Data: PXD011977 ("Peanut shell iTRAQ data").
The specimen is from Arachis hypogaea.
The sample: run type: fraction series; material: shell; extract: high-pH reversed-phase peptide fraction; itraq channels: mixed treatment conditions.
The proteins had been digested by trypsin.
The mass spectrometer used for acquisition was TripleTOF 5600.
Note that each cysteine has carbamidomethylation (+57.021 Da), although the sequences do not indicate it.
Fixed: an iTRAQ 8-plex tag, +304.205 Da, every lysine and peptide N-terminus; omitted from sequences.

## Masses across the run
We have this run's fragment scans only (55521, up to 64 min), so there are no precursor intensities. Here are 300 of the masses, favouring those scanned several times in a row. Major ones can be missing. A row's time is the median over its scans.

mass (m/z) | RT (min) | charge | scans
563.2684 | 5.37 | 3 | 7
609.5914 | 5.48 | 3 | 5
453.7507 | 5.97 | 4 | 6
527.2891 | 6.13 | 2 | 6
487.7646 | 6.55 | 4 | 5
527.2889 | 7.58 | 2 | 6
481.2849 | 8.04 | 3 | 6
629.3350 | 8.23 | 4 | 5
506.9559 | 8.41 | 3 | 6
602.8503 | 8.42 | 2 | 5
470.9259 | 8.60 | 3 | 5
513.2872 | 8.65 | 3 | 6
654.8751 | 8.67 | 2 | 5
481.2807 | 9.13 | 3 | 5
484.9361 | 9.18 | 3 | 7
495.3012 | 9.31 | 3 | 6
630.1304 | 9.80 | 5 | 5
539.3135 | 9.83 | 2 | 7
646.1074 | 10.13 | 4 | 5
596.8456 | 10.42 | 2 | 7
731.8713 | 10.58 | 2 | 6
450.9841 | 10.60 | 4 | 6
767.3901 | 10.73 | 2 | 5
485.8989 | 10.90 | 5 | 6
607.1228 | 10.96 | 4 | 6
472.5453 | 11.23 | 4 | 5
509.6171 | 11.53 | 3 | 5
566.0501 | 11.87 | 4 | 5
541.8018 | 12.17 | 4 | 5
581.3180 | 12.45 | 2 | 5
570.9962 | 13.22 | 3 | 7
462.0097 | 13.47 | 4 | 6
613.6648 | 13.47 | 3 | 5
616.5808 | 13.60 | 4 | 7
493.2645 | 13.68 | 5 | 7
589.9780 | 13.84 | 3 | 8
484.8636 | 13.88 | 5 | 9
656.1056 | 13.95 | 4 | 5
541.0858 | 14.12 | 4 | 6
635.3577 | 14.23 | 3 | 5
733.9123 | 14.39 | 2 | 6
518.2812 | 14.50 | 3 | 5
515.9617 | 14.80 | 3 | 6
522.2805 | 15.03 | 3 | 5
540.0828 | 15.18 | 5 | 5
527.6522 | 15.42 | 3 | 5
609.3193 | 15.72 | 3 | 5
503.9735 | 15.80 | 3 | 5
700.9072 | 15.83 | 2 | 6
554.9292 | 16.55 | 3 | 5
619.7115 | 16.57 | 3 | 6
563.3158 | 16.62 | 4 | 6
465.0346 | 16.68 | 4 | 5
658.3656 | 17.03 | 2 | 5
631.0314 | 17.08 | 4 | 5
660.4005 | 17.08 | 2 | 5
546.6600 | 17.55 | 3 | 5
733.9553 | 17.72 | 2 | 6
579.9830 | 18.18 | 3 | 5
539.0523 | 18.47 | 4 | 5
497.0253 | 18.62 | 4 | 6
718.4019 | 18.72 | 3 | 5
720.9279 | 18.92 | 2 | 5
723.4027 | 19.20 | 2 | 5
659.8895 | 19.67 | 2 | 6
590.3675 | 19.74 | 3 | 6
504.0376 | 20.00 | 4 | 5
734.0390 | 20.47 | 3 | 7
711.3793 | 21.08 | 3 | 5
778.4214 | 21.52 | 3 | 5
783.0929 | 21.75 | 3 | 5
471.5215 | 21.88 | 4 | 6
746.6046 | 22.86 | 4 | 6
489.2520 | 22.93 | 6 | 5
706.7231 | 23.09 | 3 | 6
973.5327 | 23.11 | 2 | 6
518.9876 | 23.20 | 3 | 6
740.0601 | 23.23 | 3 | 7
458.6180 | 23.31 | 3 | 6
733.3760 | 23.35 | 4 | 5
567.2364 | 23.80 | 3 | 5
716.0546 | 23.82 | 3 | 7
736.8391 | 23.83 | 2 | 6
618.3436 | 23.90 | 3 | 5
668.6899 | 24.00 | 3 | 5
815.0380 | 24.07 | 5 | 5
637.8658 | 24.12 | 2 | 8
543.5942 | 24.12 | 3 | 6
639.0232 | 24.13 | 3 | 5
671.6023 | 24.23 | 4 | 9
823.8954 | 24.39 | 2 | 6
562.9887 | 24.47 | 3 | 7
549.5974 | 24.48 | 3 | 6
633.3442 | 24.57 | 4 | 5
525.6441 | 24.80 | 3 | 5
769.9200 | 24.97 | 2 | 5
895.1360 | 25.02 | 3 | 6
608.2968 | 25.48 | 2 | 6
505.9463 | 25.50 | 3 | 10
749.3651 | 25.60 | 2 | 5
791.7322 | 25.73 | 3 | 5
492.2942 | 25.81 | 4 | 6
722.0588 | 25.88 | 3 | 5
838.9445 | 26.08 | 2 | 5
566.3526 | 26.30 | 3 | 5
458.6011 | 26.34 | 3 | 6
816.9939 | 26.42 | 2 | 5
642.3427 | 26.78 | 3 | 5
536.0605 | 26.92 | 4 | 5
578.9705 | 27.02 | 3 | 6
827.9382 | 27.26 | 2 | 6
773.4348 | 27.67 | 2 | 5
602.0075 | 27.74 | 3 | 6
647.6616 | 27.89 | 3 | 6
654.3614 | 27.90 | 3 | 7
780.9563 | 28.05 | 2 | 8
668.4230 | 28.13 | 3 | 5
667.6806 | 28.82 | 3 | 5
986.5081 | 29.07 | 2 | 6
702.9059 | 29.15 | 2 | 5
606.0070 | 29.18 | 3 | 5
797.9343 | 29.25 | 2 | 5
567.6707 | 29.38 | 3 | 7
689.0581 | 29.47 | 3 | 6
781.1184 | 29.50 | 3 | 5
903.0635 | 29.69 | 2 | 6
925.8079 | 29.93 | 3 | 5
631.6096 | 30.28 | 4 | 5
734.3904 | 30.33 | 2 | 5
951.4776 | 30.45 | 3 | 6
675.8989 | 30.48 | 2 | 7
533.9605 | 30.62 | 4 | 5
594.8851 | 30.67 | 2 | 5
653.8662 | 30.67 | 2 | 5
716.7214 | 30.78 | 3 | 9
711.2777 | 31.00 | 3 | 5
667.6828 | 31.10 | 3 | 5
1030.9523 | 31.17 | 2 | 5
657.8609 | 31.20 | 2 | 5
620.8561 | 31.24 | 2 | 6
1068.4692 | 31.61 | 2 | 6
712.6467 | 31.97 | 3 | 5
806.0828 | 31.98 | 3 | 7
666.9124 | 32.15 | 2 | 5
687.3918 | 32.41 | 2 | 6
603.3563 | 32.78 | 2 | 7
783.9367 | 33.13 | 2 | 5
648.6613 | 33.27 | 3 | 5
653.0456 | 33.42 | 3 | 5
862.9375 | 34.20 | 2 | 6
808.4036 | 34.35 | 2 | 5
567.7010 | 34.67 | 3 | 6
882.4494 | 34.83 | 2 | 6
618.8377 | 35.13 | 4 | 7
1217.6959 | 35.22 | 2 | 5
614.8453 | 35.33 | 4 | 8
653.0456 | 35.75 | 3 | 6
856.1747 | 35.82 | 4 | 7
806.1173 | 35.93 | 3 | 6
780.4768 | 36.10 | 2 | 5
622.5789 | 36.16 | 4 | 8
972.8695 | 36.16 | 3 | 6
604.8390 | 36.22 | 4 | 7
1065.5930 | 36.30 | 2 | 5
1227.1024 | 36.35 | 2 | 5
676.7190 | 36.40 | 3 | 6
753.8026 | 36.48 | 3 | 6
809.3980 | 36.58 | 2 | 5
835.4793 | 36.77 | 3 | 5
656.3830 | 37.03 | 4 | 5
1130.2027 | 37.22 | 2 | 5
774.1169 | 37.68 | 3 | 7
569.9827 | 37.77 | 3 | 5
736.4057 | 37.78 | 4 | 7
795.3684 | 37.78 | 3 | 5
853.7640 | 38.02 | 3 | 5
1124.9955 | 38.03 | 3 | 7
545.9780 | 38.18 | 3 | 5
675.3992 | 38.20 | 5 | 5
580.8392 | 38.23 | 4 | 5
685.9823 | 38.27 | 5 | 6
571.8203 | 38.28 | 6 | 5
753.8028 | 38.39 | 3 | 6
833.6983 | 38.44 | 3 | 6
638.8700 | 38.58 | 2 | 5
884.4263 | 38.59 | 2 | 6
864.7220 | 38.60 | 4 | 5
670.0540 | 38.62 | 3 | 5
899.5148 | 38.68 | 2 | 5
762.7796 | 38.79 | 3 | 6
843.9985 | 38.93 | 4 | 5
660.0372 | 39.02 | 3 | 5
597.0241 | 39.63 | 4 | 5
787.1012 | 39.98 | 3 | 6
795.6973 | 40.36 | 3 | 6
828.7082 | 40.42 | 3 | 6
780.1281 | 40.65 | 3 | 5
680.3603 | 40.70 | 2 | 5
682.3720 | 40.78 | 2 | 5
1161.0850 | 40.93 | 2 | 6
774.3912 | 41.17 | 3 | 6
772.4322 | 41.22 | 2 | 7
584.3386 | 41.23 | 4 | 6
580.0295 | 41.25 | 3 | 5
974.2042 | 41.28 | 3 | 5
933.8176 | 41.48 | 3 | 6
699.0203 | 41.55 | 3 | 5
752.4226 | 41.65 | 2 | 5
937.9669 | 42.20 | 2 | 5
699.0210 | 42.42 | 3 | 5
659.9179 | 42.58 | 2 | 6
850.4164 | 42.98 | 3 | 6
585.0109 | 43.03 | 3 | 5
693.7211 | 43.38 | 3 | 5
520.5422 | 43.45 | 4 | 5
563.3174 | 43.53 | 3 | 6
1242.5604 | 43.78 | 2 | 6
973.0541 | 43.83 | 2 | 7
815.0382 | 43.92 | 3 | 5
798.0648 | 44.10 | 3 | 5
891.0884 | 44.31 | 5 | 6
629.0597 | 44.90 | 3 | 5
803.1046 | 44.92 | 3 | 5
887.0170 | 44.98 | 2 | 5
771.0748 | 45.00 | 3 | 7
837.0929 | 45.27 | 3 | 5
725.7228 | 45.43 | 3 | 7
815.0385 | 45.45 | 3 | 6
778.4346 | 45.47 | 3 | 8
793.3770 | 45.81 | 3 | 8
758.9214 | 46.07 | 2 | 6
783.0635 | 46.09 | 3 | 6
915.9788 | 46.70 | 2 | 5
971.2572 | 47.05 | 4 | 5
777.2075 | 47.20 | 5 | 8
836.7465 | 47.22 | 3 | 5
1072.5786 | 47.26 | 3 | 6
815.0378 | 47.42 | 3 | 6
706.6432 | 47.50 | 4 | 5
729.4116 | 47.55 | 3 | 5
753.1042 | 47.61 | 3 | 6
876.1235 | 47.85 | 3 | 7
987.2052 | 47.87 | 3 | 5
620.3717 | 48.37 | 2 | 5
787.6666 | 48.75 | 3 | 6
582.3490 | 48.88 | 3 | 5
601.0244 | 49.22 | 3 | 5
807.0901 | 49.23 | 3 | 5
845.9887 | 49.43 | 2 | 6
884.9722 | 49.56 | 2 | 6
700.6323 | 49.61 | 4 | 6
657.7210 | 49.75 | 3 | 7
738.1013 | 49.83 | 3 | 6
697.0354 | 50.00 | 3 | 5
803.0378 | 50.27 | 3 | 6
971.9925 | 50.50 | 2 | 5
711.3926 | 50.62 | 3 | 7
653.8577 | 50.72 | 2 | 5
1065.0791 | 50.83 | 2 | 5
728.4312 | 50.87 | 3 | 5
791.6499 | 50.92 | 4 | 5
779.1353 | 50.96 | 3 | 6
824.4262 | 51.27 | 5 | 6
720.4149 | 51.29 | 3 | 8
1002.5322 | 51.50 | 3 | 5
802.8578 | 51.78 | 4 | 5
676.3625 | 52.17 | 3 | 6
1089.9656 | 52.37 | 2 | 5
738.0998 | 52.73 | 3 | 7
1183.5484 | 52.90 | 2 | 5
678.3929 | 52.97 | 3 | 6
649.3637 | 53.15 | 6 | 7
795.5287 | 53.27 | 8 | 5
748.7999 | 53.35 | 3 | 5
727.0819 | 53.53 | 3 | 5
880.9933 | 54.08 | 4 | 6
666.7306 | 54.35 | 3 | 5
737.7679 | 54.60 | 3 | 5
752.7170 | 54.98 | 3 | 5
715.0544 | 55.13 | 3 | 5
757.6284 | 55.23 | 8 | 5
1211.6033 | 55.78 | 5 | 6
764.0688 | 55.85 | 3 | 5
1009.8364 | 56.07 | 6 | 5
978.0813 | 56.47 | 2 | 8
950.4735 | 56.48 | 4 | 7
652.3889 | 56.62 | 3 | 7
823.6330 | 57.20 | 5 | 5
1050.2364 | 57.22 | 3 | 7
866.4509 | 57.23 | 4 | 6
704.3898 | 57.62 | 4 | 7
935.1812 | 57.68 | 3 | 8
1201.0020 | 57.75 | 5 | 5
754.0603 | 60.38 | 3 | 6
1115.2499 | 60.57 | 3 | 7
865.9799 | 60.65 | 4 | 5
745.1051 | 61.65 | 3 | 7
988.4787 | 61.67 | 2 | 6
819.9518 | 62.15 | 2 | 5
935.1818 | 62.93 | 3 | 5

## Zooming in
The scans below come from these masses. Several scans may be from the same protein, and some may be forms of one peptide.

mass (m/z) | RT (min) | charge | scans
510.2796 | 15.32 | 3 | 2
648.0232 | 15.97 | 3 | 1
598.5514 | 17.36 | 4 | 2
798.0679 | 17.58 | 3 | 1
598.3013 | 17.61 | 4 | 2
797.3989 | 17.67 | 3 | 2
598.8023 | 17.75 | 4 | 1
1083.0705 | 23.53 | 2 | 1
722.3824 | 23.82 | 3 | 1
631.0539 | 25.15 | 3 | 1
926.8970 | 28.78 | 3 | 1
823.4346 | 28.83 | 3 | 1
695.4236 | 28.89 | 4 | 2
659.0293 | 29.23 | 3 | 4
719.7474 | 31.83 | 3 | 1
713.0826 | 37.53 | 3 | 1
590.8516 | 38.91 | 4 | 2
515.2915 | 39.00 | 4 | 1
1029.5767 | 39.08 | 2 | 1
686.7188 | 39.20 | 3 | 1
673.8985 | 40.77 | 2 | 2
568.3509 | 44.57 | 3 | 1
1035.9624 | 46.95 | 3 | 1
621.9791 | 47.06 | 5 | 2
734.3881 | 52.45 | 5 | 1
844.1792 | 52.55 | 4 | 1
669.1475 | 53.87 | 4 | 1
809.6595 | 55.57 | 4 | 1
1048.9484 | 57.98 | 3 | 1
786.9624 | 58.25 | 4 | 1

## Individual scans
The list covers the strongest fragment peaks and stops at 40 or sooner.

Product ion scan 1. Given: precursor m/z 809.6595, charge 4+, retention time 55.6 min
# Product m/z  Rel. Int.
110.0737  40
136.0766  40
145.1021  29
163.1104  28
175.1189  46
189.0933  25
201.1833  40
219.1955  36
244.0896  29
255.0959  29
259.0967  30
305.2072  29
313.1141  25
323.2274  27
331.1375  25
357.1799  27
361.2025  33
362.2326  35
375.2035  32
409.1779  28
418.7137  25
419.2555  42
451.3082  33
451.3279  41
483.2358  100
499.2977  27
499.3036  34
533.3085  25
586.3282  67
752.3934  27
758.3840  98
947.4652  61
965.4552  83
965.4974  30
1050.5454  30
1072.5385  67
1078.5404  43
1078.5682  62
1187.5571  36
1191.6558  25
Candidates:
* GHSYSEIINESVIESVDSLNPFMHAR	0.90
From: Ketol-acid reductoisomerase, chloroplastic (Ahy_B03g066672, A0A445A4W1)
Assignments:
m/z 110.0737: imm. H
m/z 136.0766: imm. Y
m/z 175.1189: y1
m/z 357.1799: internal-INE
m/z 362.2326: b1
m/z 375.2035: b4^2+
m/z 418.7137: b5^2+
m/z 483.2358: b6^2+
m/z 499.2977: b2
m/z 586.3282: b3
m/z 758.3840: y6
m/z 947.4652: b6-H2O
m/z 965.4552: b6
m/z 1072.5385: y9
m/z 1078.5404: b7
m/z 1187.5571: y10

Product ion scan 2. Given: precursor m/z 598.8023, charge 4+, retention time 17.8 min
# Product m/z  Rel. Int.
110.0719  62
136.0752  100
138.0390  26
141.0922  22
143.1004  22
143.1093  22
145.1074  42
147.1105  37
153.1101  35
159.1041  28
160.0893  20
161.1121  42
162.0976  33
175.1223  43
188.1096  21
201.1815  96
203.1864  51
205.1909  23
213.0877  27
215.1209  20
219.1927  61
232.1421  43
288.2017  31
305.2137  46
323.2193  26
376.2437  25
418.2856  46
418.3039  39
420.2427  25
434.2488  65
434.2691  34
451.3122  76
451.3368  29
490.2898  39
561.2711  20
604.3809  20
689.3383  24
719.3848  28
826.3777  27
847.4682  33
Candidates:
* EIN[Deamidated]GAGINSSFAVHQDVDGR isolated at M+1	0.35
* EIN[Deamidated]GAGIN[Deamidated]SSFAVHQDVDGR	0.10
* another sequence or form	0.55
Deamidation and a 13C precursor both add about 1 Da.
From: Ketol-acid reductoisomerase, chloroplastic (Ahy_B03g066672, A0A445A4W1), if the peptide is right
Assignments, assuming the first:
m/z 110.0719: imm. H
m/z 175.1223: y1
m/z 232.1421: y2
m/z 305.2137: whole tag
m/z 434.2488: b1
m/z 561.2711: y5
m/z 719.3848: b4
m/z 826.3777: y7

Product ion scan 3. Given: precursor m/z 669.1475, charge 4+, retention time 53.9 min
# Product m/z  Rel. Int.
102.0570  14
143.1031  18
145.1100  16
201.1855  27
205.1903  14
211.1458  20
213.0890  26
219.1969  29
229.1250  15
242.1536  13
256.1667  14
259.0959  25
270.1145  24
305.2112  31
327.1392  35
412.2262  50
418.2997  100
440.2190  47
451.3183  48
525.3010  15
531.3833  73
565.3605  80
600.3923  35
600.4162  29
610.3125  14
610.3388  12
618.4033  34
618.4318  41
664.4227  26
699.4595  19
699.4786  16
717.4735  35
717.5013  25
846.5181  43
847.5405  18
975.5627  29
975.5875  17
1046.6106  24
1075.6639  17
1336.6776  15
Candidates:
* LISVEEAPDGGLIGLLQVNK	0.99
From: Alpha-xylosidase (Ahy_A05g022241, A0A445D029)
Assignments:
m/z 305.2112: whole tag
m/z 418.2997: b1
m/z 451.3183: y1
m/z 531.3833: b2
m/z 565.3605: y2
m/z 600.3923: b3-H2O
m/z 618.4033: b3
m/z 664.4227: y3
m/z 699.4786: b4-H2O
m/z 717.4735: b4
m/z 846.5181: b5
m/z 975.5627: b6
m/z 1046.6106: b7
m/z 1075.6639: y7

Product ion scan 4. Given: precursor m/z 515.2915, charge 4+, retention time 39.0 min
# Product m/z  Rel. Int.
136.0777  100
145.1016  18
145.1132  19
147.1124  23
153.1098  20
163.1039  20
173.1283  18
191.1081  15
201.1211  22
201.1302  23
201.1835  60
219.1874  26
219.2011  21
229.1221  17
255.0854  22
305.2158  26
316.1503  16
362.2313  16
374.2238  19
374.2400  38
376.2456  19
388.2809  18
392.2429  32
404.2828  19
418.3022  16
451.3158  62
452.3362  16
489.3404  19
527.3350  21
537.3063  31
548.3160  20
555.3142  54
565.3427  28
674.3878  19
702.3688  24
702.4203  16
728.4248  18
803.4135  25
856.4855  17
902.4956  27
Candidates:
* SYFTVLDLSYNK	0.99
From: Leucine-rich repeat-containing N-terminal plant-type domain-containing protein (Ahy_A08g039096, A0A445BV85)
Assignments:
m/z 136.0777: imm. Y
m/z 316.1503: internal-DLS
m/z 392.2429: b1
m/z 451.3158: y1
m/z 537.3063: b2-H2O
m/z 555.3142: b2
m/z 674.3878: a3
m/z 702.3688: b3
m/z 728.4248: y3
m/z 803.4135: b4
m/z 902.4956: b5

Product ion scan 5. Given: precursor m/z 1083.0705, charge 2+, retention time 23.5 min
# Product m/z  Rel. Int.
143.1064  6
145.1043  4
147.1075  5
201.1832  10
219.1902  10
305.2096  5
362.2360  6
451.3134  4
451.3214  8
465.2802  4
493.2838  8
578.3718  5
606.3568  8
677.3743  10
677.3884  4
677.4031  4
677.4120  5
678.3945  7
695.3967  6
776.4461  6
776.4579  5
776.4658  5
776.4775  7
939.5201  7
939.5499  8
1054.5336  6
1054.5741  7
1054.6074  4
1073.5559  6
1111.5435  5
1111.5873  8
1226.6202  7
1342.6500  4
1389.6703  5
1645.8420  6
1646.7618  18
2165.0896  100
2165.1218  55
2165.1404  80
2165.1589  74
Candidates:
* GMLAVYN[Deamidated]SLSEDEK	0.99
From: Ketol-acid reductoisomerase, chloroplastic (Ahy_B03g066672, A0A445A4W1)
Assignments:
m/z 362.2360: b1
m/z 451.3214: y1
m/z 465.2802: a2
m/z 493.2838: b2
m/z 578.3718: a3
m/z 606.3568: b3
m/z 677.3743: y3-H2O
m/z 677.4031: b4
m/z 695.3967: y3
m/z 776.4658: b5
m/z 939.5201: b6
m/z 1054.5741: b7
m/z 1111.5873: y7
m/z 1226.6202: y8
m/z 1389.6703: y9
m/z 2165.1404: prec

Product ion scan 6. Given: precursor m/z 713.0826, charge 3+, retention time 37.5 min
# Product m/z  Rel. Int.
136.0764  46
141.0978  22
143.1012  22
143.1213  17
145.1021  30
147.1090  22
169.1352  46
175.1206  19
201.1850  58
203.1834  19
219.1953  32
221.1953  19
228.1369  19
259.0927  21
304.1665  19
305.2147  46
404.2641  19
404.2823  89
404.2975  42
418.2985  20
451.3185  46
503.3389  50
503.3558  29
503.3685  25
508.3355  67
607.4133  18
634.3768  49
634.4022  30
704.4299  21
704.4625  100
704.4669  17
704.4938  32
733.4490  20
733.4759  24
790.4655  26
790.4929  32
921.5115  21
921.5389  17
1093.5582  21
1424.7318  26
Candidates:
* VVMVGMN[Deamidated]GLNIPVGK	0.95
From: a variant or close relative of Alpha-xylosidase (Ahy_A05g022241, A0A445D029)
Assignments:
m/z 305.2147: whole tag
m/z 404.2823: b1
m/z 451.3185: y1
m/z 503.3558: b2
m/z 508.3355: y2
m/z 607.4133: y3
m/z 634.4022: b3
m/z 704.4625: y4
m/z 733.4490: b4
m/z 790.4929: b5
m/z 921.5115: b6
m/z 1093.5582: b8

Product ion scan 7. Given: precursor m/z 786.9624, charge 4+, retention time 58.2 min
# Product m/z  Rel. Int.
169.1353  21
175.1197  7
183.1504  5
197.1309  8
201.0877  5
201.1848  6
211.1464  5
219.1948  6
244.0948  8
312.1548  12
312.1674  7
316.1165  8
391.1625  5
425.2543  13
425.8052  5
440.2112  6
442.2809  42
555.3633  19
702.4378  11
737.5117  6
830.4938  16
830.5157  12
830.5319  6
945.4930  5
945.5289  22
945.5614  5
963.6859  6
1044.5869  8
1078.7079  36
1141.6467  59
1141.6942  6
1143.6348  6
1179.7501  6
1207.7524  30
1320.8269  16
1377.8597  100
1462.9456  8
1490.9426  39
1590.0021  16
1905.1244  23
Candidates:
* KLLDELGIVAEDVPVDQFLPLGR	0.99
From: isopentenyl-diphosphate Delta-isomerase (Ahy_B04g073671, A0A444ZR15)
Assignments:
m/z 169.1353: internal-VP-CO
m/z 175.1197: y1
m/z 183.1504: internal-LP-CO
m/z 197.1309: internal-VP
m/z 201.0877: internal-AE
m/z 211.1464: internal-LP
m/z 244.0948: internal-DQ
m/z 312.1548: internal-DVP
m/z 316.1165: internal-AED
m/z 391.1625: internal-DQF
m/z 425.2543: y4-NH3
m/z 425.8052: b2^2+
m/z 442.2809: y4
m/z 555.3633: y5
m/z 702.4378: y6
m/z 737.5117: b1
m/z 830.4938: y7
m/z 945.5289: y8
m/z 963.6859: b3
m/z 1044.5869: y9
m/z 1078.7079: b4
m/z 1141.6467: y10
m/z 1207.7524: b5
m/z 1320.8269: b6
m/z 1377.8597: b7
m/z 1462.9456: a8
m/z 1490.9426: b8
m/z 1590.0021: b9
m/z 1905.1244: b12

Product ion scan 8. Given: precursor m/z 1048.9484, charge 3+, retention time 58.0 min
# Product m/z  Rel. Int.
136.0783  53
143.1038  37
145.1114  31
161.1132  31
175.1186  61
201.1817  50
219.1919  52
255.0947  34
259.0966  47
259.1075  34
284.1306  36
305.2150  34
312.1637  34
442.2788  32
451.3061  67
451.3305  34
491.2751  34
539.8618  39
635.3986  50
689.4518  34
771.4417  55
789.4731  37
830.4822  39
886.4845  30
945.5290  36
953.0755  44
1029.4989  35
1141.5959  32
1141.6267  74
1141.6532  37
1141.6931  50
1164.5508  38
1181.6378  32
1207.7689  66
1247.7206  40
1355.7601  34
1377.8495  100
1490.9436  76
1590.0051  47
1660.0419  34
Same neutral mass as scan 7, in a different charge state and at about the same time. Shared peaks include scan 7's b7, b8, b9, y1, y4, y7, y8 and y10.
Candidates:
* KLLDELGIVAEDVPVDQFLPLGR	0.99
From: isopentenyl-diphosphate Delta-isomerase (Ahy_B04g073671, A0A444ZR15)
Assignments:
m/z 175.1186: y1
m/z 305.2150: whole tag
m/z 442.2788: y4
m/z 539.8618: b4^2+
m/z 830.4822: y7
m/z 945.5290: y8
m/z 953.0755: b12^2+
m/z 1141.6267: y10
m/z 1207.7689: b5
m/z 1377.8495: b7
m/z 1490.9436: b8
m/z 1590.0051: b9

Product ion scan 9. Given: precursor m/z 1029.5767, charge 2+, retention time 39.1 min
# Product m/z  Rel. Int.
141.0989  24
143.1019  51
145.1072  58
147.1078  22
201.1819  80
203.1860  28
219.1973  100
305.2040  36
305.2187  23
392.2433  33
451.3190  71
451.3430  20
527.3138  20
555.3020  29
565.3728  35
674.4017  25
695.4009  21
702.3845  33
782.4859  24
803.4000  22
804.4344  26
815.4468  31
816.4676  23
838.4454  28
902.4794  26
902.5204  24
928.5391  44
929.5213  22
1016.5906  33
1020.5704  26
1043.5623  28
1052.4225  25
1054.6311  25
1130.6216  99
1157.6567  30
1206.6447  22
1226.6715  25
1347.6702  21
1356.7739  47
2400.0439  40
Same neutral mass as scan 4, in a different charge state and at about the same time. Shared peaks include scan 4's b1, b2, b3, b5 and y1.
Candidates:
* SYFTVLDLSYNK	0.99
From: Leucine-rich repeat-containing N-terminal plant-type domain-containing protein (Ahy_A08g039096, A0A445BV85)
Assignments:
m/z 392.2433: b1
m/z 451.3190: y1
m/z 527.3138: a2
m/z 555.3020: b2
m/z 702.3845: b3
m/z 815.4468: y4
m/z 902.4794: b5
m/z 928.5391: y5
m/z 1020.5704: prec-H2O^2+
m/z 1043.5623: y6
m/z 1130.6216: b7
m/z 1356.7739: y9

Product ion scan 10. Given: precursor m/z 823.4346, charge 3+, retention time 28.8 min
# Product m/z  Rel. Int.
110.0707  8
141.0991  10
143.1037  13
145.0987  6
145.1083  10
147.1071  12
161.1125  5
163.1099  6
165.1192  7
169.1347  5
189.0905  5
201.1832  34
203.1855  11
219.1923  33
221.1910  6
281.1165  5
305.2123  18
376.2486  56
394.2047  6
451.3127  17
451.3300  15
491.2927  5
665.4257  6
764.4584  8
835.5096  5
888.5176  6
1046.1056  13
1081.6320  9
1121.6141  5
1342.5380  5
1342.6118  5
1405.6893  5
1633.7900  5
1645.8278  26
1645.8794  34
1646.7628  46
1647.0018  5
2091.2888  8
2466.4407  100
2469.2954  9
Candidates:
* WGAELYHEDVEAVDVK	0.90
From: Thioredoxin reductase (Ahy_A06g026789, A0A445CLN0)
Assignments:
m/z 110.0707: imm. H
m/z 305.2123: whole tag
m/z 451.3127: y1
m/z 491.2927: b1
m/z 665.4257: y3
m/z 835.5096: y5
m/z 1405.6893: b9
m/z 1633.7900: b11

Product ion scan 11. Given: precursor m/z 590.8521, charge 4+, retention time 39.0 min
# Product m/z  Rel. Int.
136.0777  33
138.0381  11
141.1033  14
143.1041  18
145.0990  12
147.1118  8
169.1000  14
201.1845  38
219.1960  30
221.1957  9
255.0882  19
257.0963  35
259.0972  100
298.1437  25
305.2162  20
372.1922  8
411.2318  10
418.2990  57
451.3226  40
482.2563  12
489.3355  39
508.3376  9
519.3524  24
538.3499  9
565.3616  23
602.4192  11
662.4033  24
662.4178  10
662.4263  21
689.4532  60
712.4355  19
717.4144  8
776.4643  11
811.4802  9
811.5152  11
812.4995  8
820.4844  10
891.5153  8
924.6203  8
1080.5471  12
Candidates:
* ITIGMAPAELAIVNPNK	0.99
From: Amine oxidase (Ahy_B01g055824, A0A445AXA0)
Assignments:
m/z 298.1437: internal-PAE
m/z 305.2162: whole tag
m/z 418.2990: b1
m/z 451.3226: y1
m/z 519.3524: b2
m/z 565.3616: y2
m/z 662.4178: y3
m/z 689.4532: b4
m/z 776.4643: y4
m/z 820.4844: b5
m/z 891.5153: b6

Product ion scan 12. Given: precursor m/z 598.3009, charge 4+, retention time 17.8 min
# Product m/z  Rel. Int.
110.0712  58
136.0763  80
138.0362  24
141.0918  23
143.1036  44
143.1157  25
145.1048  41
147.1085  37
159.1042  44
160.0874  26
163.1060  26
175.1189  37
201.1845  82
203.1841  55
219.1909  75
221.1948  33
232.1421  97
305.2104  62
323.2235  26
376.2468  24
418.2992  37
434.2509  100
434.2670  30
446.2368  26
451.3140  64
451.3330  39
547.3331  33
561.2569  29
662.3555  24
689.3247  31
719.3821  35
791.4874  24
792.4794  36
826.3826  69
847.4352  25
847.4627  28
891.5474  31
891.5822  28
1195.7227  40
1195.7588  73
Candidates:
* EINGAGINSSFAVHQDVDGR	0.90
From: Ketol-acid reductoisomerase, chloroplastic (Ahy_B03g066672, A0A445A4W1)
Assignments:
m/z 110.0712: imm. H
m/z 175.1189: y1
m/z 232.1421: y2
m/z 305.2104: whole tag
m/z 434.2509: b1
m/z 446.2368: y4
m/z 547.3331: b2
m/z 561.2569: y5
m/z 689.3247: y6
m/z 826.3826: y7

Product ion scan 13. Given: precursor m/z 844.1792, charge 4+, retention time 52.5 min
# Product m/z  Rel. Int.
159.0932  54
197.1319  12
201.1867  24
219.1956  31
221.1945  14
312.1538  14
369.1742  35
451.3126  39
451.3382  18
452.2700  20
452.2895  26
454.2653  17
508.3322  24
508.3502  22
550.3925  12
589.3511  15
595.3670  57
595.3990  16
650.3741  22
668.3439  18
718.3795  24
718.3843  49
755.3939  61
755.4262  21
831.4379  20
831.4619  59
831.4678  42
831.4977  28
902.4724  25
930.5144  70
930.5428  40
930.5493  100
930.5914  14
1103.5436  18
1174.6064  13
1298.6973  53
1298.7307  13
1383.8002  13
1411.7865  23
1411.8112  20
Candidates:
* FHELVPVDGLWIDMNEASNFCSGK	0.99
From: Alpha-xylosidase (Ahy_A05g022241, A0A445D029)
Assignments:
m/z 159.0932: imm. W
m/z 312.1538: internal-PVD
m/z 369.1742: internal-PVDG
m/z 451.3126: y1
m/z 452.2895: b1
m/z 508.3322: y2
m/z 589.3511: b2
m/z 595.3670: y3
m/z 668.3439: internal-PVDGLW
m/z 718.3843: b3
m/z 755.3939: y4
m/z 831.4678: b4
m/z 902.4724: y5
m/z 930.5428: b5
m/z 1103.5436: y7
m/z 1298.6973: b9
m/z 1383.8002: a10
m/z 1411.7865: b10

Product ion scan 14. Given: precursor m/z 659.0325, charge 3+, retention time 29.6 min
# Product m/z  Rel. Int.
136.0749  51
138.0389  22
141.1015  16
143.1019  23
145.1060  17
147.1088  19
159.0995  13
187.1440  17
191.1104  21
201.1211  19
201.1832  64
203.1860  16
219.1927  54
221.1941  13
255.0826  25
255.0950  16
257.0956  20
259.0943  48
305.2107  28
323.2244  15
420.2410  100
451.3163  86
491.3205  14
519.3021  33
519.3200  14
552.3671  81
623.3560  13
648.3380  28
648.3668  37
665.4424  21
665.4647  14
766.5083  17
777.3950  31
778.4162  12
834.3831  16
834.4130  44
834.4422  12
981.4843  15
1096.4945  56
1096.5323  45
Candidates:
* DVEEGFDITLTK	0.99
From: Thioredoxin reductase (Ahy_A06g026789, A0A445CLN0)
Assignments:
m/z 305.2107: whole tag
m/z 420.2410: b1
m/z 451.3163: y1
m/z 491.3205: a2
m/z 519.3021: b2
m/z 552.3671: y2
m/z 648.3380: b3
m/z 665.4424: y3
m/z 766.5083: y4
m/z 777.3950: b4
m/z 778.4162: y11^2+
m/z 834.4130: b5
m/z 981.4843: b6
m/z 1096.4945: b7

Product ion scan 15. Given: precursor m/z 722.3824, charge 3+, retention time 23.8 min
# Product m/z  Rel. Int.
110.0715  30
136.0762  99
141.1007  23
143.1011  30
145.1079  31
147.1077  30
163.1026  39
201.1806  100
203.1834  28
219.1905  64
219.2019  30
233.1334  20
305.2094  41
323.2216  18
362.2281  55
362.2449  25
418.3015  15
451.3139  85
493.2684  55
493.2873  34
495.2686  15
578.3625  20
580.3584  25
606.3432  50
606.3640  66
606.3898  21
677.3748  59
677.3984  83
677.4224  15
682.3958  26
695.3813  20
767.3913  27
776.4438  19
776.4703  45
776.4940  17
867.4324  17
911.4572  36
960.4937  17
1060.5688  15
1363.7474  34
Same neutral mass as scan 5, in a different charge state and at about the same time. Shared peaks include scan 5's b1, b3, b4, b5, y1 and y3.
Candidates:
* GMLAVYN[Deamidated]SLSEDEK	0.80
* GMLAVYNSLSEDEK isolated at M+1	0.15
Deamidation and a 13C precursor both add about 1 Da.
From: Ketol-acid reductoisomerase, chloroplastic (Ahy_B03g066672, A0A445A4W1)
Assignments, assuming the first:
m/z 136.0762: imm. Y
m/z 305.2094: whole tag
m/z 362.2281: b1
m/z 451.3139: y1
m/z 493.2684: b2
m/z 578.3625: a3
m/z 580.3584: y2
m/z 606.3640: b3
m/z 677.3748: y3-H2O
m/z 677.3984: b4
m/z 695.3813: y3
m/z 776.4703: b5
m/z 911.4572: y5

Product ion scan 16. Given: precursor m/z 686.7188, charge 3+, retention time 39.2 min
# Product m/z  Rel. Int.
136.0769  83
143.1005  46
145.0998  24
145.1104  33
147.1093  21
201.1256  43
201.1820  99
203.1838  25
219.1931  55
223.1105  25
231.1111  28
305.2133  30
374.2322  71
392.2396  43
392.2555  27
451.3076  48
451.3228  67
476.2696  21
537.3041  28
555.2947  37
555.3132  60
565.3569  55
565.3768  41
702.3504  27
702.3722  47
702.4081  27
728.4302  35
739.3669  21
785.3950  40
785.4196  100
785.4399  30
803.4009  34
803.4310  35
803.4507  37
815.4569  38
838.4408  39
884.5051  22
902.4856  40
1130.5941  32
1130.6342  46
The same neutral mass as scan 4, in a different charge state and at about the same time. The peaks in common include scan 4's b1, b2, b3, b4, b5, y1 and y3.
Candidates:
* SYFTVLDLSYNK	0.99
From: Leucine-rich repeat-containing N-terminal plant-type domain-containing protein (Ahy_A08g039096, A0A445BV85)
Assignments:
m/z 136.0769: imm. Y
m/z 305.2133: whole tag
m/z 392.2396: b1
m/z 451.3228: y1
m/z 537.3041: b2-H2O
m/z 555.3132: b2
m/z 565.3569: y2
m/z 702.3722: b3
m/z 728.4302: y3
m/z 785.4196: b4-H2O
m/z 803.4310: b4
m/z 815.4569: y4
m/z 902.4856: b5
m/z 1130.5941: b7

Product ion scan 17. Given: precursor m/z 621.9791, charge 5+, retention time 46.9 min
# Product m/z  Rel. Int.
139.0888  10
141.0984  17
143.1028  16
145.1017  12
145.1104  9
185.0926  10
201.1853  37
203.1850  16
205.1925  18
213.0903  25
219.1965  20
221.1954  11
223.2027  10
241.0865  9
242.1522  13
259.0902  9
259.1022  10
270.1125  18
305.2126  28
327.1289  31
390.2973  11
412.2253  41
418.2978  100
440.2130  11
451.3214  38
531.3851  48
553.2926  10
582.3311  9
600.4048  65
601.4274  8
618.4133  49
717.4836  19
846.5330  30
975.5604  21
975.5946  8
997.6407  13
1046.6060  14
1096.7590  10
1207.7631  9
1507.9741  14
Against scan 3, the neutral mass is about 432.30 Da heavier. Shared peaks include scan 3's b1, b2, b3, b4, b5, b6, b7 and y1. Shifted by that mass: scan 3's y7 to 1507.9741 (y8 here).
Candidates:
* LISVEEAPDGGLIGLLQVNKK	0.90
From: Alpha-xylosidase (Ahy_A05g022241, A0A445D029)
Assignments:
m/z 242.1522: internal-LQ
m/z 305.2126: whole tag
m/z 327.1289: internal-PDGG
m/z 390.2973: a1
m/z 418.2978: b1
m/z 440.2130: internal-PDGGL
m/z 451.3214: y1
m/z 531.3851: b2
m/z 600.4048: b3-H2O
m/z 618.4133: b3
m/z 717.4836: b4
m/z 846.5330: b5
m/z 975.5604: b6
m/z 1046.6060: b7
m/z 1207.7631: y5-NH3
m/z 1507.9741: y8

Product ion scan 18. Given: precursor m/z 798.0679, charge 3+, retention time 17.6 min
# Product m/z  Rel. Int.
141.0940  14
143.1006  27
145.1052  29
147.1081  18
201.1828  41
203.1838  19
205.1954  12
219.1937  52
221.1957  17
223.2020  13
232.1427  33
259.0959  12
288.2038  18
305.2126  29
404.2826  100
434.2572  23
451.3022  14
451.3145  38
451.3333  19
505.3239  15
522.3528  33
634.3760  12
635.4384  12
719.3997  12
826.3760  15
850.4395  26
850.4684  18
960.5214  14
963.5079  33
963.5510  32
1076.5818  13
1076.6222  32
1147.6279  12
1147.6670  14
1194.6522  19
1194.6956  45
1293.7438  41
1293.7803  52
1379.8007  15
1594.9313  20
Candidates:
* EIN[Deamidated]GAGINSSFAVHQDVDGR isolated at M+1	0.30
* another sequence or form	0.70
From: Ketol-acid reductoisomerase, chloroplastic (Ahy_B03g066672, A0A445A4W1), if the peptide is right
Assignments:
m/z 232.1427: y2
m/z 305.2126: whole tag
m/z 434.2572: b1
m/z 634.3760: a3
m/z 719.3997: b4
m/z 826.3760: y7
m/z 960.5214: b7

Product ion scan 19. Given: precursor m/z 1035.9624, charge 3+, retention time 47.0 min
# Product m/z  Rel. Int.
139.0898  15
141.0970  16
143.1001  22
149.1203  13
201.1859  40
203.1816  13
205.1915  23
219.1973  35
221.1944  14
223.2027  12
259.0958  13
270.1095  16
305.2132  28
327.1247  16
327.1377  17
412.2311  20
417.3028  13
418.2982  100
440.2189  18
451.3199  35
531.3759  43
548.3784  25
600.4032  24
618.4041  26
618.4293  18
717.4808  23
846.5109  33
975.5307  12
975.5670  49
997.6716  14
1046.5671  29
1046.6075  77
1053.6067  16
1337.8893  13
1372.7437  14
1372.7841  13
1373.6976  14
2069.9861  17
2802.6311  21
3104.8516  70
Same neutral mass as scan 17, in a different charge state and at about the same time. Recurring here: scan 17's b1, b2, b3, b4, b6, b7 and y1.
Candidates:
* LISVEEAPDGGLIGLLQVNKK	0.99
From: Alpha-xylosidase (Ahy_A05g022241, A0A445D029)
Assignments:
m/z 259.0958: internal-EE
m/z 270.1095: internal-PDG
m/z 305.2132: whole tag
m/z 418.2982: b1
m/z 440.2189: internal-PDGGL
m/z 451.3199: y1
m/z 531.3759: b2
m/z 600.4032: b3-H2O
m/z 618.4041: b3
m/z 717.4808: b4
m/z 846.5109: b5
m/z 975.5670: b6
m/z 997.6716: y3
m/z 1046.6075: b7
m/z 1337.8893: y6
m/z 1372.7437: b11

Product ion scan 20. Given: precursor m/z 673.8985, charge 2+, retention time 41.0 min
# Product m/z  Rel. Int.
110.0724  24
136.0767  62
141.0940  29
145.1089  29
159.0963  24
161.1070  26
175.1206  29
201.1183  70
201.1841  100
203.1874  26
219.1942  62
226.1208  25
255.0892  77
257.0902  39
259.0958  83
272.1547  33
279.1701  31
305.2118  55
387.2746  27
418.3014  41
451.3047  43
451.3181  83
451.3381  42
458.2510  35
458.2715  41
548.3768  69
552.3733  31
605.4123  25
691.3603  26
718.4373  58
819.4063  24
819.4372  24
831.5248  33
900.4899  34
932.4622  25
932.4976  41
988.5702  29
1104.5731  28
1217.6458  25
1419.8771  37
Candidates: none found

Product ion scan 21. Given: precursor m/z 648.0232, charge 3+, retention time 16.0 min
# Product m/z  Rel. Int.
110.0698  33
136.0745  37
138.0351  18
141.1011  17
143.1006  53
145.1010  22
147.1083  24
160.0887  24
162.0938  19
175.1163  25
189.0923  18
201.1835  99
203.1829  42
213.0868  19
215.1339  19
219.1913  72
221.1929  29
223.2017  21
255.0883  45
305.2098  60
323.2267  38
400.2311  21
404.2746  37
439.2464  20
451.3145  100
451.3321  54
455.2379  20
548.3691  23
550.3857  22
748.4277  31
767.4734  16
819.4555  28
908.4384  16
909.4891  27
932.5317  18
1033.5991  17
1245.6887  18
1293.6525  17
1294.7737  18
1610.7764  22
Candidates:
* VQTDALTPDMDK	0.98
From: Patatin (Ahy_Scaffold1g107416, A0A444WVN5)
Assignments:
m/z 404.2746: b1
m/z 451.3145: y1
m/z 455.2379: y5^2+
m/z 748.4277: b4
m/z 819.4555: b5
m/z 932.5317: b6
m/z 1033.5991: b7

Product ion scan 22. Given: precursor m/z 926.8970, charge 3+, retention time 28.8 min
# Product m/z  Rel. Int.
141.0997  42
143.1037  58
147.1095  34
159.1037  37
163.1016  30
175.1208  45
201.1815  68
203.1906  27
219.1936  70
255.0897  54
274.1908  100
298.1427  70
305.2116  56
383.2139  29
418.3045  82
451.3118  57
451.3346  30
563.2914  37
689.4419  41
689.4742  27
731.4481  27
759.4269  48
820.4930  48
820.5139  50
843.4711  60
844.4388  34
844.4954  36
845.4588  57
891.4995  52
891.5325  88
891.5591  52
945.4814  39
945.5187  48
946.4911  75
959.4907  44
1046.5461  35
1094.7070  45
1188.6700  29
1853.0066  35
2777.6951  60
Candidates:
* ITIGMAPAELAVVNPNKK	0.90
From: a variant or close relative of Amine oxidase (Ahy_B01g055824, A0A445AXA0)
Assignments:
m/z 305.2116: whole tag
m/z 418.3045: b1
m/z 451.3118: y1
m/z 689.4419: b4
m/z 820.4930: b5
m/z 891.5325: b6
m/z 1094.7070: y4
m/z 1188.6700: b9

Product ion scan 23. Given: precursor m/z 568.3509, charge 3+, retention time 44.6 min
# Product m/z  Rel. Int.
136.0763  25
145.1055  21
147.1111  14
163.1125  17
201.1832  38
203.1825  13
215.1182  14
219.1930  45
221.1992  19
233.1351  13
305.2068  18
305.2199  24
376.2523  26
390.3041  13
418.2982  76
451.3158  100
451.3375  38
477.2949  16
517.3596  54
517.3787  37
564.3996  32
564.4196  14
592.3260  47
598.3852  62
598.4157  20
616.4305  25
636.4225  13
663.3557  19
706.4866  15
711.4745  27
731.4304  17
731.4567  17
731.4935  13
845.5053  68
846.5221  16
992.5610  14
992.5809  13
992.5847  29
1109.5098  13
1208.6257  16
Candidates:
* LVVDNFLFK	0.99
From: isopentenyl-diphosphate Delta-isomerase (Ahy_B04g073671, A0A444ZR15)
Assignments:
m/z 390.3041: a1
m/z 418.2982: b1
m/z 451.3158: y1
m/z 517.3596: b2
m/z 598.3852: y2
m/z 598.4157: b3-H2O
m/z 616.4305: b3
m/z 711.4745: y3
m/z 731.4567: b4
m/z 845.5053: b5
m/z 992.5809: b6

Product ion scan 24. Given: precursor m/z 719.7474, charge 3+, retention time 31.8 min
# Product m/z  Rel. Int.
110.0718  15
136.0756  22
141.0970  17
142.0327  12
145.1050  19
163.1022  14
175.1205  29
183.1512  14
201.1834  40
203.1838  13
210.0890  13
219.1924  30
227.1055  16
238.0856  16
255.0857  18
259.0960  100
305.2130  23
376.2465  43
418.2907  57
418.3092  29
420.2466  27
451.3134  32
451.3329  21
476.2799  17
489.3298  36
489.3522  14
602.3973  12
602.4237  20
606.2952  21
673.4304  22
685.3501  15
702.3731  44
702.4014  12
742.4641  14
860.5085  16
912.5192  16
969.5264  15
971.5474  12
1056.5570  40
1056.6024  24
Candidates:
* ALLSGNQISGPIPESLTR	0.99
From: Leucine-rich repeat-containing N-terminal plant-type domain-containing protein (Ahy_A08g039096, A0A445BV85)
Assignments:
m/z 175.1205: y1
m/z 305.2130: whole tag
m/z 376.2465: b1
m/z 476.2799: y4
m/z 489.3298: b2
m/z 602.4237: b3
m/z 685.3501: y6-NH3
m/z 702.3731: y6
m/z 860.5085: b6
m/z 912.5192: y8
m/z 969.5264: y9
m/z 971.5474: b7-NH3
m/z 1056.5570: y10

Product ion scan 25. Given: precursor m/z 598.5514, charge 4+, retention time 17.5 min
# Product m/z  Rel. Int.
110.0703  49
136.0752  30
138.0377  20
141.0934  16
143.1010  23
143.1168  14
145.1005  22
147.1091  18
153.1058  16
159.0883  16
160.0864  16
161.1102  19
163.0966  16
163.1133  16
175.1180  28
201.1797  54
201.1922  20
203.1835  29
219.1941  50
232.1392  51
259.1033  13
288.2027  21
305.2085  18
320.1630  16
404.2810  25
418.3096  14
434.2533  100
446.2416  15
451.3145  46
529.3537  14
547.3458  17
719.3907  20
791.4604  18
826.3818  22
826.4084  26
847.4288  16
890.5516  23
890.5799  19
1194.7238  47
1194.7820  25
Relative to scan 12, the neutral mass is about 1.00 Da heavier. The peaks in common include that scan's b1, b2, y1, y2, y4 and y7.
Candidates:
* EIN[Deamidated]GAGINSSFAVHQDVDGR	0.80
* another sequence or form	0.20
From: Ketol-acid reductoisomerase, chloroplastic (Ahy_B03g066672, A0A445A4W1), if the peptide is right
Assignments:
m/z 110.0703: imm. H
m/z 175.1180: y1
m/z 232.1392: y2
m/z 434.2533: b1
m/z 446.2416: y4
m/z 547.3458: b2
m/z 719.3907: b4
m/z 826.3818: y7

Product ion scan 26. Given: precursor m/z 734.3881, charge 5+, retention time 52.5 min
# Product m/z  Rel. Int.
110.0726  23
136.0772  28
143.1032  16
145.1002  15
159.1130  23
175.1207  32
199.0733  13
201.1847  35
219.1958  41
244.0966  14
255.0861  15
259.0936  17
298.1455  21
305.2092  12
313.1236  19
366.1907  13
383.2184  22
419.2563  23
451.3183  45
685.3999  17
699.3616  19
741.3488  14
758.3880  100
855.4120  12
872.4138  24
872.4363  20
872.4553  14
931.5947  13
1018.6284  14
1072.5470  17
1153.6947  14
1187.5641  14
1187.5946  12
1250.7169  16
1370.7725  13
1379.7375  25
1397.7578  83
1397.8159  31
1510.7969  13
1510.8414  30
Against scan 1, this peptide measures about 432.30 Da heavier. The peaks in common include scan 1's y1, y6, y9 and y10. Moved by the same mass: that scan's b2 to 931.5947 (b3 here), b3 to 1018.6284 (b4 here), b6 to 1397.7578 (b7 here), b7 to 1510.8414 (b8 here).
Candidates:
* KGHSYSEIINESVIESVDSLNPFMHAR	0.90
From: Ketol-acid reductoisomerase, chloroplastic (Ahy_B03g066672, A0A445A4W1)
Assignments:
m/z 110.0726: imm. H
m/z 136.0772: imm. Y
m/z 175.1207: y1
m/z 366.1907: y3-NH3
m/z 383.2184: y3
m/z 741.3488: y6-NH3
m/z 758.3880: y6
m/z 872.4138: y7
m/z 931.5947: b3
m/z 1018.6284: b4
m/z 1072.5470: y9
m/z 1187.5641: y10
m/z 1250.7169: b6-H2O
m/z 1379.7375: b7-H2O
m/z 1397.7578: b7
m/z 1510.8414: b8

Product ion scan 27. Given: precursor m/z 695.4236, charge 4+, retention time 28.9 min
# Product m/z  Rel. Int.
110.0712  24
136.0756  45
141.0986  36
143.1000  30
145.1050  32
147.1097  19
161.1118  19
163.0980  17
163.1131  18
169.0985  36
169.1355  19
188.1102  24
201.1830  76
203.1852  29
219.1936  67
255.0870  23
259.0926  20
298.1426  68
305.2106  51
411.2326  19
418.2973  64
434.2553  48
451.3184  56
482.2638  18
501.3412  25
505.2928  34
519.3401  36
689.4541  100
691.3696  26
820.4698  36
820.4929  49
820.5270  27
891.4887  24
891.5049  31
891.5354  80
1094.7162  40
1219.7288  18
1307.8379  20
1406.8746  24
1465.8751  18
The same neutral mass as scan 22, at another charge and at about the same time. The peaks in common include scan 22's b1, b4, b5, b6, y1 and y4.
Candidates:
* ITIGMAPAELAVVNPNKK	0.99
From: a variant or close relative of Amine oxidase (Ahy_B01g055824, A0A445AXA0)
Assignments:
m/z 298.1426: internal-PAE
m/z 305.2106: whole tag
m/z 418.2973: b1
m/z 451.3184: y1
m/z 482.2638: internal-PAELA
m/z 501.3412: b2-H2O
m/z 519.3401: b2
m/z 689.4541: b4
m/z 820.4929: b5
m/z 891.5354: b6
m/z 1094.7162: y4
m/z 1307.8379: y6
m/z 1406.8746: y7

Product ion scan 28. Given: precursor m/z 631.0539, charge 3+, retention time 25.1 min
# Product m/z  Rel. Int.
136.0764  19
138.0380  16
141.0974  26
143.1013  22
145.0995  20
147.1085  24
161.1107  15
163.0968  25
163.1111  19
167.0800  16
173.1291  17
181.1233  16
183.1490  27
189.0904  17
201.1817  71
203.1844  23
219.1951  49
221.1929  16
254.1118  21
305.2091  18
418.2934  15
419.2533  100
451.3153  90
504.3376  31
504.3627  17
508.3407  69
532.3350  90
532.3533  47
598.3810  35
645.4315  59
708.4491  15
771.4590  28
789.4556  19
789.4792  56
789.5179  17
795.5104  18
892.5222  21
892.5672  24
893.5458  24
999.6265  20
Candidates:
* NLISGPIPSSLGK	0.99
From: Leucine-rich repeat-containing N-terminal plant-type domain-containing protein (Ahy_A08g039096, A0A445BV85)
Assignments:
m/z 419.2533: b1
m/z 451.3153: y1
m/z 504.3376: a2
m/z 508.3407: y2
m/z 532.3350: b2
m/z 645.4315: b3
m/z 708.4491: y4
m/z 771.4590: b5-H2O
m/z 789.4792: b5
m/z 999.6265: b7

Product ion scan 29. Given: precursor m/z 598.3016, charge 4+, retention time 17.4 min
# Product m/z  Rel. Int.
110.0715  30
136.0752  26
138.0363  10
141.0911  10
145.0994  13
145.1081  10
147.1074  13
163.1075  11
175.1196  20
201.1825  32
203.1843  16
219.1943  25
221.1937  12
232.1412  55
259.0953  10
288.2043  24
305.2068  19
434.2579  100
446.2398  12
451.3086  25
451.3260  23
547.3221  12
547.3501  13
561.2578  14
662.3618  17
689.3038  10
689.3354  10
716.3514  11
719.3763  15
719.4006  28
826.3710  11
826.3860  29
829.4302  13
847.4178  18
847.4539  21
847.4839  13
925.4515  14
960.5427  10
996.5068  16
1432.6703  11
Same precursor as scan 12 and at about the same time. The peaks in common include scan 12's b1, y1, y2, y4, y5 and y7.
Candidates:
* EINGAGINSSFAVHQDVDGR	0.90
From: Ketol-acid reductoisomerase, chloroplastic (Ahy_B03g066672, A0A445A4W1)
Assignments:
m/z 110.0715: imm. H
m/z 175.1196: y1
m/z 232.1412: y2
m/z 434.2579: b1
m/z 446.2398: y4
m/z 561.2578: y5
m/z 826.3860: y7
m/z 829.4302: b6-NH3
m/z 925.4515: y8

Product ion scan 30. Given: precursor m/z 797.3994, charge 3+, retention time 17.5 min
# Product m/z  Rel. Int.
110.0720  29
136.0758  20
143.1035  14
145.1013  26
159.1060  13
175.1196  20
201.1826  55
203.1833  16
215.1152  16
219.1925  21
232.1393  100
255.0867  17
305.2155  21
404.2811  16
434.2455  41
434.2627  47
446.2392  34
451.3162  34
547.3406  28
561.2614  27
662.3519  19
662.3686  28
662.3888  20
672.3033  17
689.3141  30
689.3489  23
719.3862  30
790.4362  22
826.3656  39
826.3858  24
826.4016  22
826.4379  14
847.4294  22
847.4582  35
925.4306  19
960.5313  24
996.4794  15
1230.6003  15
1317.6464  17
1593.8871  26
Same neutral mass as scan 29, at another charge and at about the same time. Shared peaks include scan 29's b1, y1, y2, y4, y5, y7 and y8.
Candidates:
* EINGAGINSSFAVHQDVDGR	0.90
From: Ketol-acid reductoisomerase, chloroplastic (Ahy_B03g066672, A0A445A4W1)
Assignments:
m/z 110.0720: imm. H
m/z 175.1196: y1
m/z 215.1152: y2-NH3
m/z 232.1393: y2
m/z 305.2155: whole tag
m/z 434.2627: b1
m/z 446.2392: y4
m/z 547.3406: b2
m/z 561.2614: y5
m/z 672.3033: y6-NH3
m/z 689.3141: y6
m/z 826.3858: y7
m/z 925.4306: y8
m/z 996.4794: y9
m/z 1230.6003: y11

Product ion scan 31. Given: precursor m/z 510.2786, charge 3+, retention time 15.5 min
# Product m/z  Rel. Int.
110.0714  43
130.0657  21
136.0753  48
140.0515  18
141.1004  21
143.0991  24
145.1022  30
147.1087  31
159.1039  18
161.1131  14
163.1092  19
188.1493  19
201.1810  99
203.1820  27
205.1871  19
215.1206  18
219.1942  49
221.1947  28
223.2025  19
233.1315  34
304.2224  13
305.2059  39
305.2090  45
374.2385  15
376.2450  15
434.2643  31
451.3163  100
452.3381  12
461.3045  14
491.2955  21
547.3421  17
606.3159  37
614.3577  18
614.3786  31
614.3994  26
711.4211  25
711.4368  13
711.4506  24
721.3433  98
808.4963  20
Candidates:
* WDDPPYK	0.99
From: Alpha-xylosidase (Ahy_A05g022241, A0A445D029)
Assignments:
m/z 136.0753: imm. Y
m/z 305.2090: whole tag
m/z 451.3163: y1
m/z 491.2955: b1
m/z 606.3159: b2
m/z 614.3786: y2
m/z 711.4368: y3
m/z 721.3433: b3

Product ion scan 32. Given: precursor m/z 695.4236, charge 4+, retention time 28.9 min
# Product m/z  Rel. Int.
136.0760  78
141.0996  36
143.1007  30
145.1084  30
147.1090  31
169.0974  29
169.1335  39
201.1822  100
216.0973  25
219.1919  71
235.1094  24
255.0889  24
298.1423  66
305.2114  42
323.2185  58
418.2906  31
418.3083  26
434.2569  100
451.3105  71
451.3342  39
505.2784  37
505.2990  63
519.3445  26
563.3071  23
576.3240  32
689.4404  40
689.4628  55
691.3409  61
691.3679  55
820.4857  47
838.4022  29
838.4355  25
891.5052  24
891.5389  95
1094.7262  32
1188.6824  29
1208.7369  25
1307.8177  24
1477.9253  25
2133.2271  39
The same precursor as scan 27 and at about the same time. Shared peaks include scan 27's b1, b2, b4, b5, b6, y1, y4 and y6.
Candidates:
* ITIGMAPAELAVVNPNKK	0.99
From: a variant or close relative of Amine oxidase (Ahy_B01g055824, A0A445AXA0)
Assignments:
m/z 305.2114: whole tag
m/z 418.2906: b1
m/z 451.3105: y1
m/z 519.3445: b2
m/z 689.4404: b4
m/z 820.4857: b5
m/z 891.5389: b6
m/z 1094.7262: y4
m/z 1188.6824: b9
m/z 1208.7369: y5
m/z 1307.8177: y6
m/z 1477.9253: y8

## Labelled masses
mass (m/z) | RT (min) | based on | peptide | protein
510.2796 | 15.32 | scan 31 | WDDPPYK | Alpha-xylosidase (A0A445D029)
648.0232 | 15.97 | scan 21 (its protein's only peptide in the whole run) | VQTDALTPDMDK | Patatin (A0A444WVN5) (rests on one peptide)
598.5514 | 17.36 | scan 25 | EIN[Deamidated]GAGINSSFAVHQDVDGR (uncertain) | Ketol-acid reductoisomerase, chloroplastic (A0A445A4W1), if the peptide is right
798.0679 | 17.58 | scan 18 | EIN[Deamidated]GAGINSSFAVHQDVDGR isolated at M+1 (only a guess) | Ketol-acid reductoisomerase, chloroplastic (A0A445A4W1), if the peptide is right
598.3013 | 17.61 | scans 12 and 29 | EINGAGINSSFAVHQDVDGR | Ketol-acid reductoisomerase, chloroplastic (A0A445A4W1)
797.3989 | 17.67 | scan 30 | EINGAGINSSFAVHQDVDGR | Ketol-acid reductoisomerase, chloroplastic (A0A445A4W1)
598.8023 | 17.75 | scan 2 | EIN[Deamidated]GAGINSSFAVHQDVDGR isolated at M+1 (only a guess) | Ketol-acid reductoisomerase, chloroplastic (A0A445A4W1), if the peptide is right
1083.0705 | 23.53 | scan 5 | GMLAVYN[Deamidated]SLSEDEK | Ketol-acid reductoisomerase, chloroplastic (A0A445A4W1)
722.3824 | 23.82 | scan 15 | GMLAVYN[Deamidated]SLSEDEK (uncertain) | Ketol-acid reductoisomerase, chloroplastic (A0A445A4W1)
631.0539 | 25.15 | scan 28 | NLISGPIPSSLGK | Leucine-rich repeat-containing N-terminal plant-type domain-containing protein (A0A445BV85)
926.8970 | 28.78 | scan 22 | ITIGMAPAELAVVNPNKK | a variant or close relative of Amine oxidase (A0A445AXA0)
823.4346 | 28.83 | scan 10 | WGAELYHEDVEAVDVK | Thioredoxin reductase (A0A445CLN0)
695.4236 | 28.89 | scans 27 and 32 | ITIGMAPAELAVVNPNKK | a variant or close relative of Amine oxidase (A0A445AXA0)
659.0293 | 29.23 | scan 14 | DVEEGFDITLTK | Thioredoxin reductase (A0A445CLN0)
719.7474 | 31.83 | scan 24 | ALLSGNQISGPIPESLTR | Leucine-rich repeat-containing N-terminal plant-type domain-containing protein (A0A445BV85)
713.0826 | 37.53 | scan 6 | VVMVGMN[Deamidated]GLNIPVGK | a variant or close relative of Alpha-xylosidase (A0A445D029)
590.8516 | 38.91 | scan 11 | ITIGMAPAELAIVNPNK | Amine oxidase (A0A445AXA0)
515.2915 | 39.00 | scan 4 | SYFTVLDLSYNK | Leucine-rich repeat-containing N-terminal plant-type domain-containing protein (A0A445BV85)
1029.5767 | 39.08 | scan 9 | SYFTVLDLSYNK | Leucine-rich repeat-containing N-terminal plant-type domain-containing protein (A0A445BV85)
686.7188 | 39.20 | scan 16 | SYFTVLDLSYNK | Leucine-rich repeat-containing N-terminal plant-type domain-containing protein (A0A445BV85)
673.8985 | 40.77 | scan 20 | not assigned | -
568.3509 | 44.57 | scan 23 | LVVDNFLFK | isopentenyl-diphosphate Delta-isomerase (A0A444ZR15)
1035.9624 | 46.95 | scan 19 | LISVEEAPDGGLIGLLQVNKK | Alpha-xylosidase (A0A445D029)
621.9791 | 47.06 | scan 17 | LISVEEAPDGGLIGLLQVNKK | Alpha-xylosidase (A0A445D029)
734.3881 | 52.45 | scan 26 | KGHSYSEIINESVIESVDSLNPFMHAR | Ketol-acid reductoisomerase, chloroplastic (A0A445A4W1)
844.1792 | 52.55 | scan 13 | FHELVPVDGLWIDMNEASNFCSGK | Alpha-xylosidase (A0A445D029)
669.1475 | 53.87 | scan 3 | LISVEEAPDGGLIGLLQVNK | Alpha-xylosidase (A0A445D029)
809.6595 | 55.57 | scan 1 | GHSYSEIINESVIESVDSLNPFMHAR | Ketol-acid reductoisomerase, chloroplastic (A0A445A4W1)
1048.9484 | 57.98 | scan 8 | KLLDELGIVAEDVPVDQFLPLGR | isopentenyl-diphosphate Delta-isomerase (A0A444ZR15)
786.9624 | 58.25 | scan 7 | KLLDELGIVAEDVPVDQFLPLGR | isopentenyl-diphosphate Delta-isomerase (A0A444ZR15)

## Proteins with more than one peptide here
- Scans 1, 5, 12, 15, 26, 29 and 30: 4 peptides of Ketol-acid reductoisomerase, chloroplastic (Ahy_B03g066672, A0A445A4W1). These scans cover residues 251-270, 352-365 and 466-492 of its 581 residues. Scans 2, 18 and 25 may belong here too.
- Scans 3, 6, 13, 17, 19 and 31: 5 peptides of Alpha-xylosidase (Ahy_A05g022241, A0A445D029) or of its close relatives.
- Scans 4, 9, 16, 24 and 28: 3 peptides of Leucine-rich repeat-containing N-terminal plant-type domain-containing protein (Ahy_A08g039096, A0A445BV85). These scans cover residues 215-232, 244-256 and 305-316 of its 374 residues.
- Scans 7, 8 and 23: 2 peptides of isopentenyl-diphosphate Delta-isomerase (Ahy_B04g073671, A0A444ZR15). These scans cover residues 192-214 and 282-290 of its 313 residues.
- Scans 10 and 14: 2 peptides of Thioredoxin reductase (Ahy_A06g026789, A0A445CLN0). These scans cover residues 173-188 and 432-443 of its 545 residues.
- Scans 11, 22, 27 and 32: 2 peptides of Amine oxidase (Ahy_B01g055824, A0A445AXA0) or of its close relatives.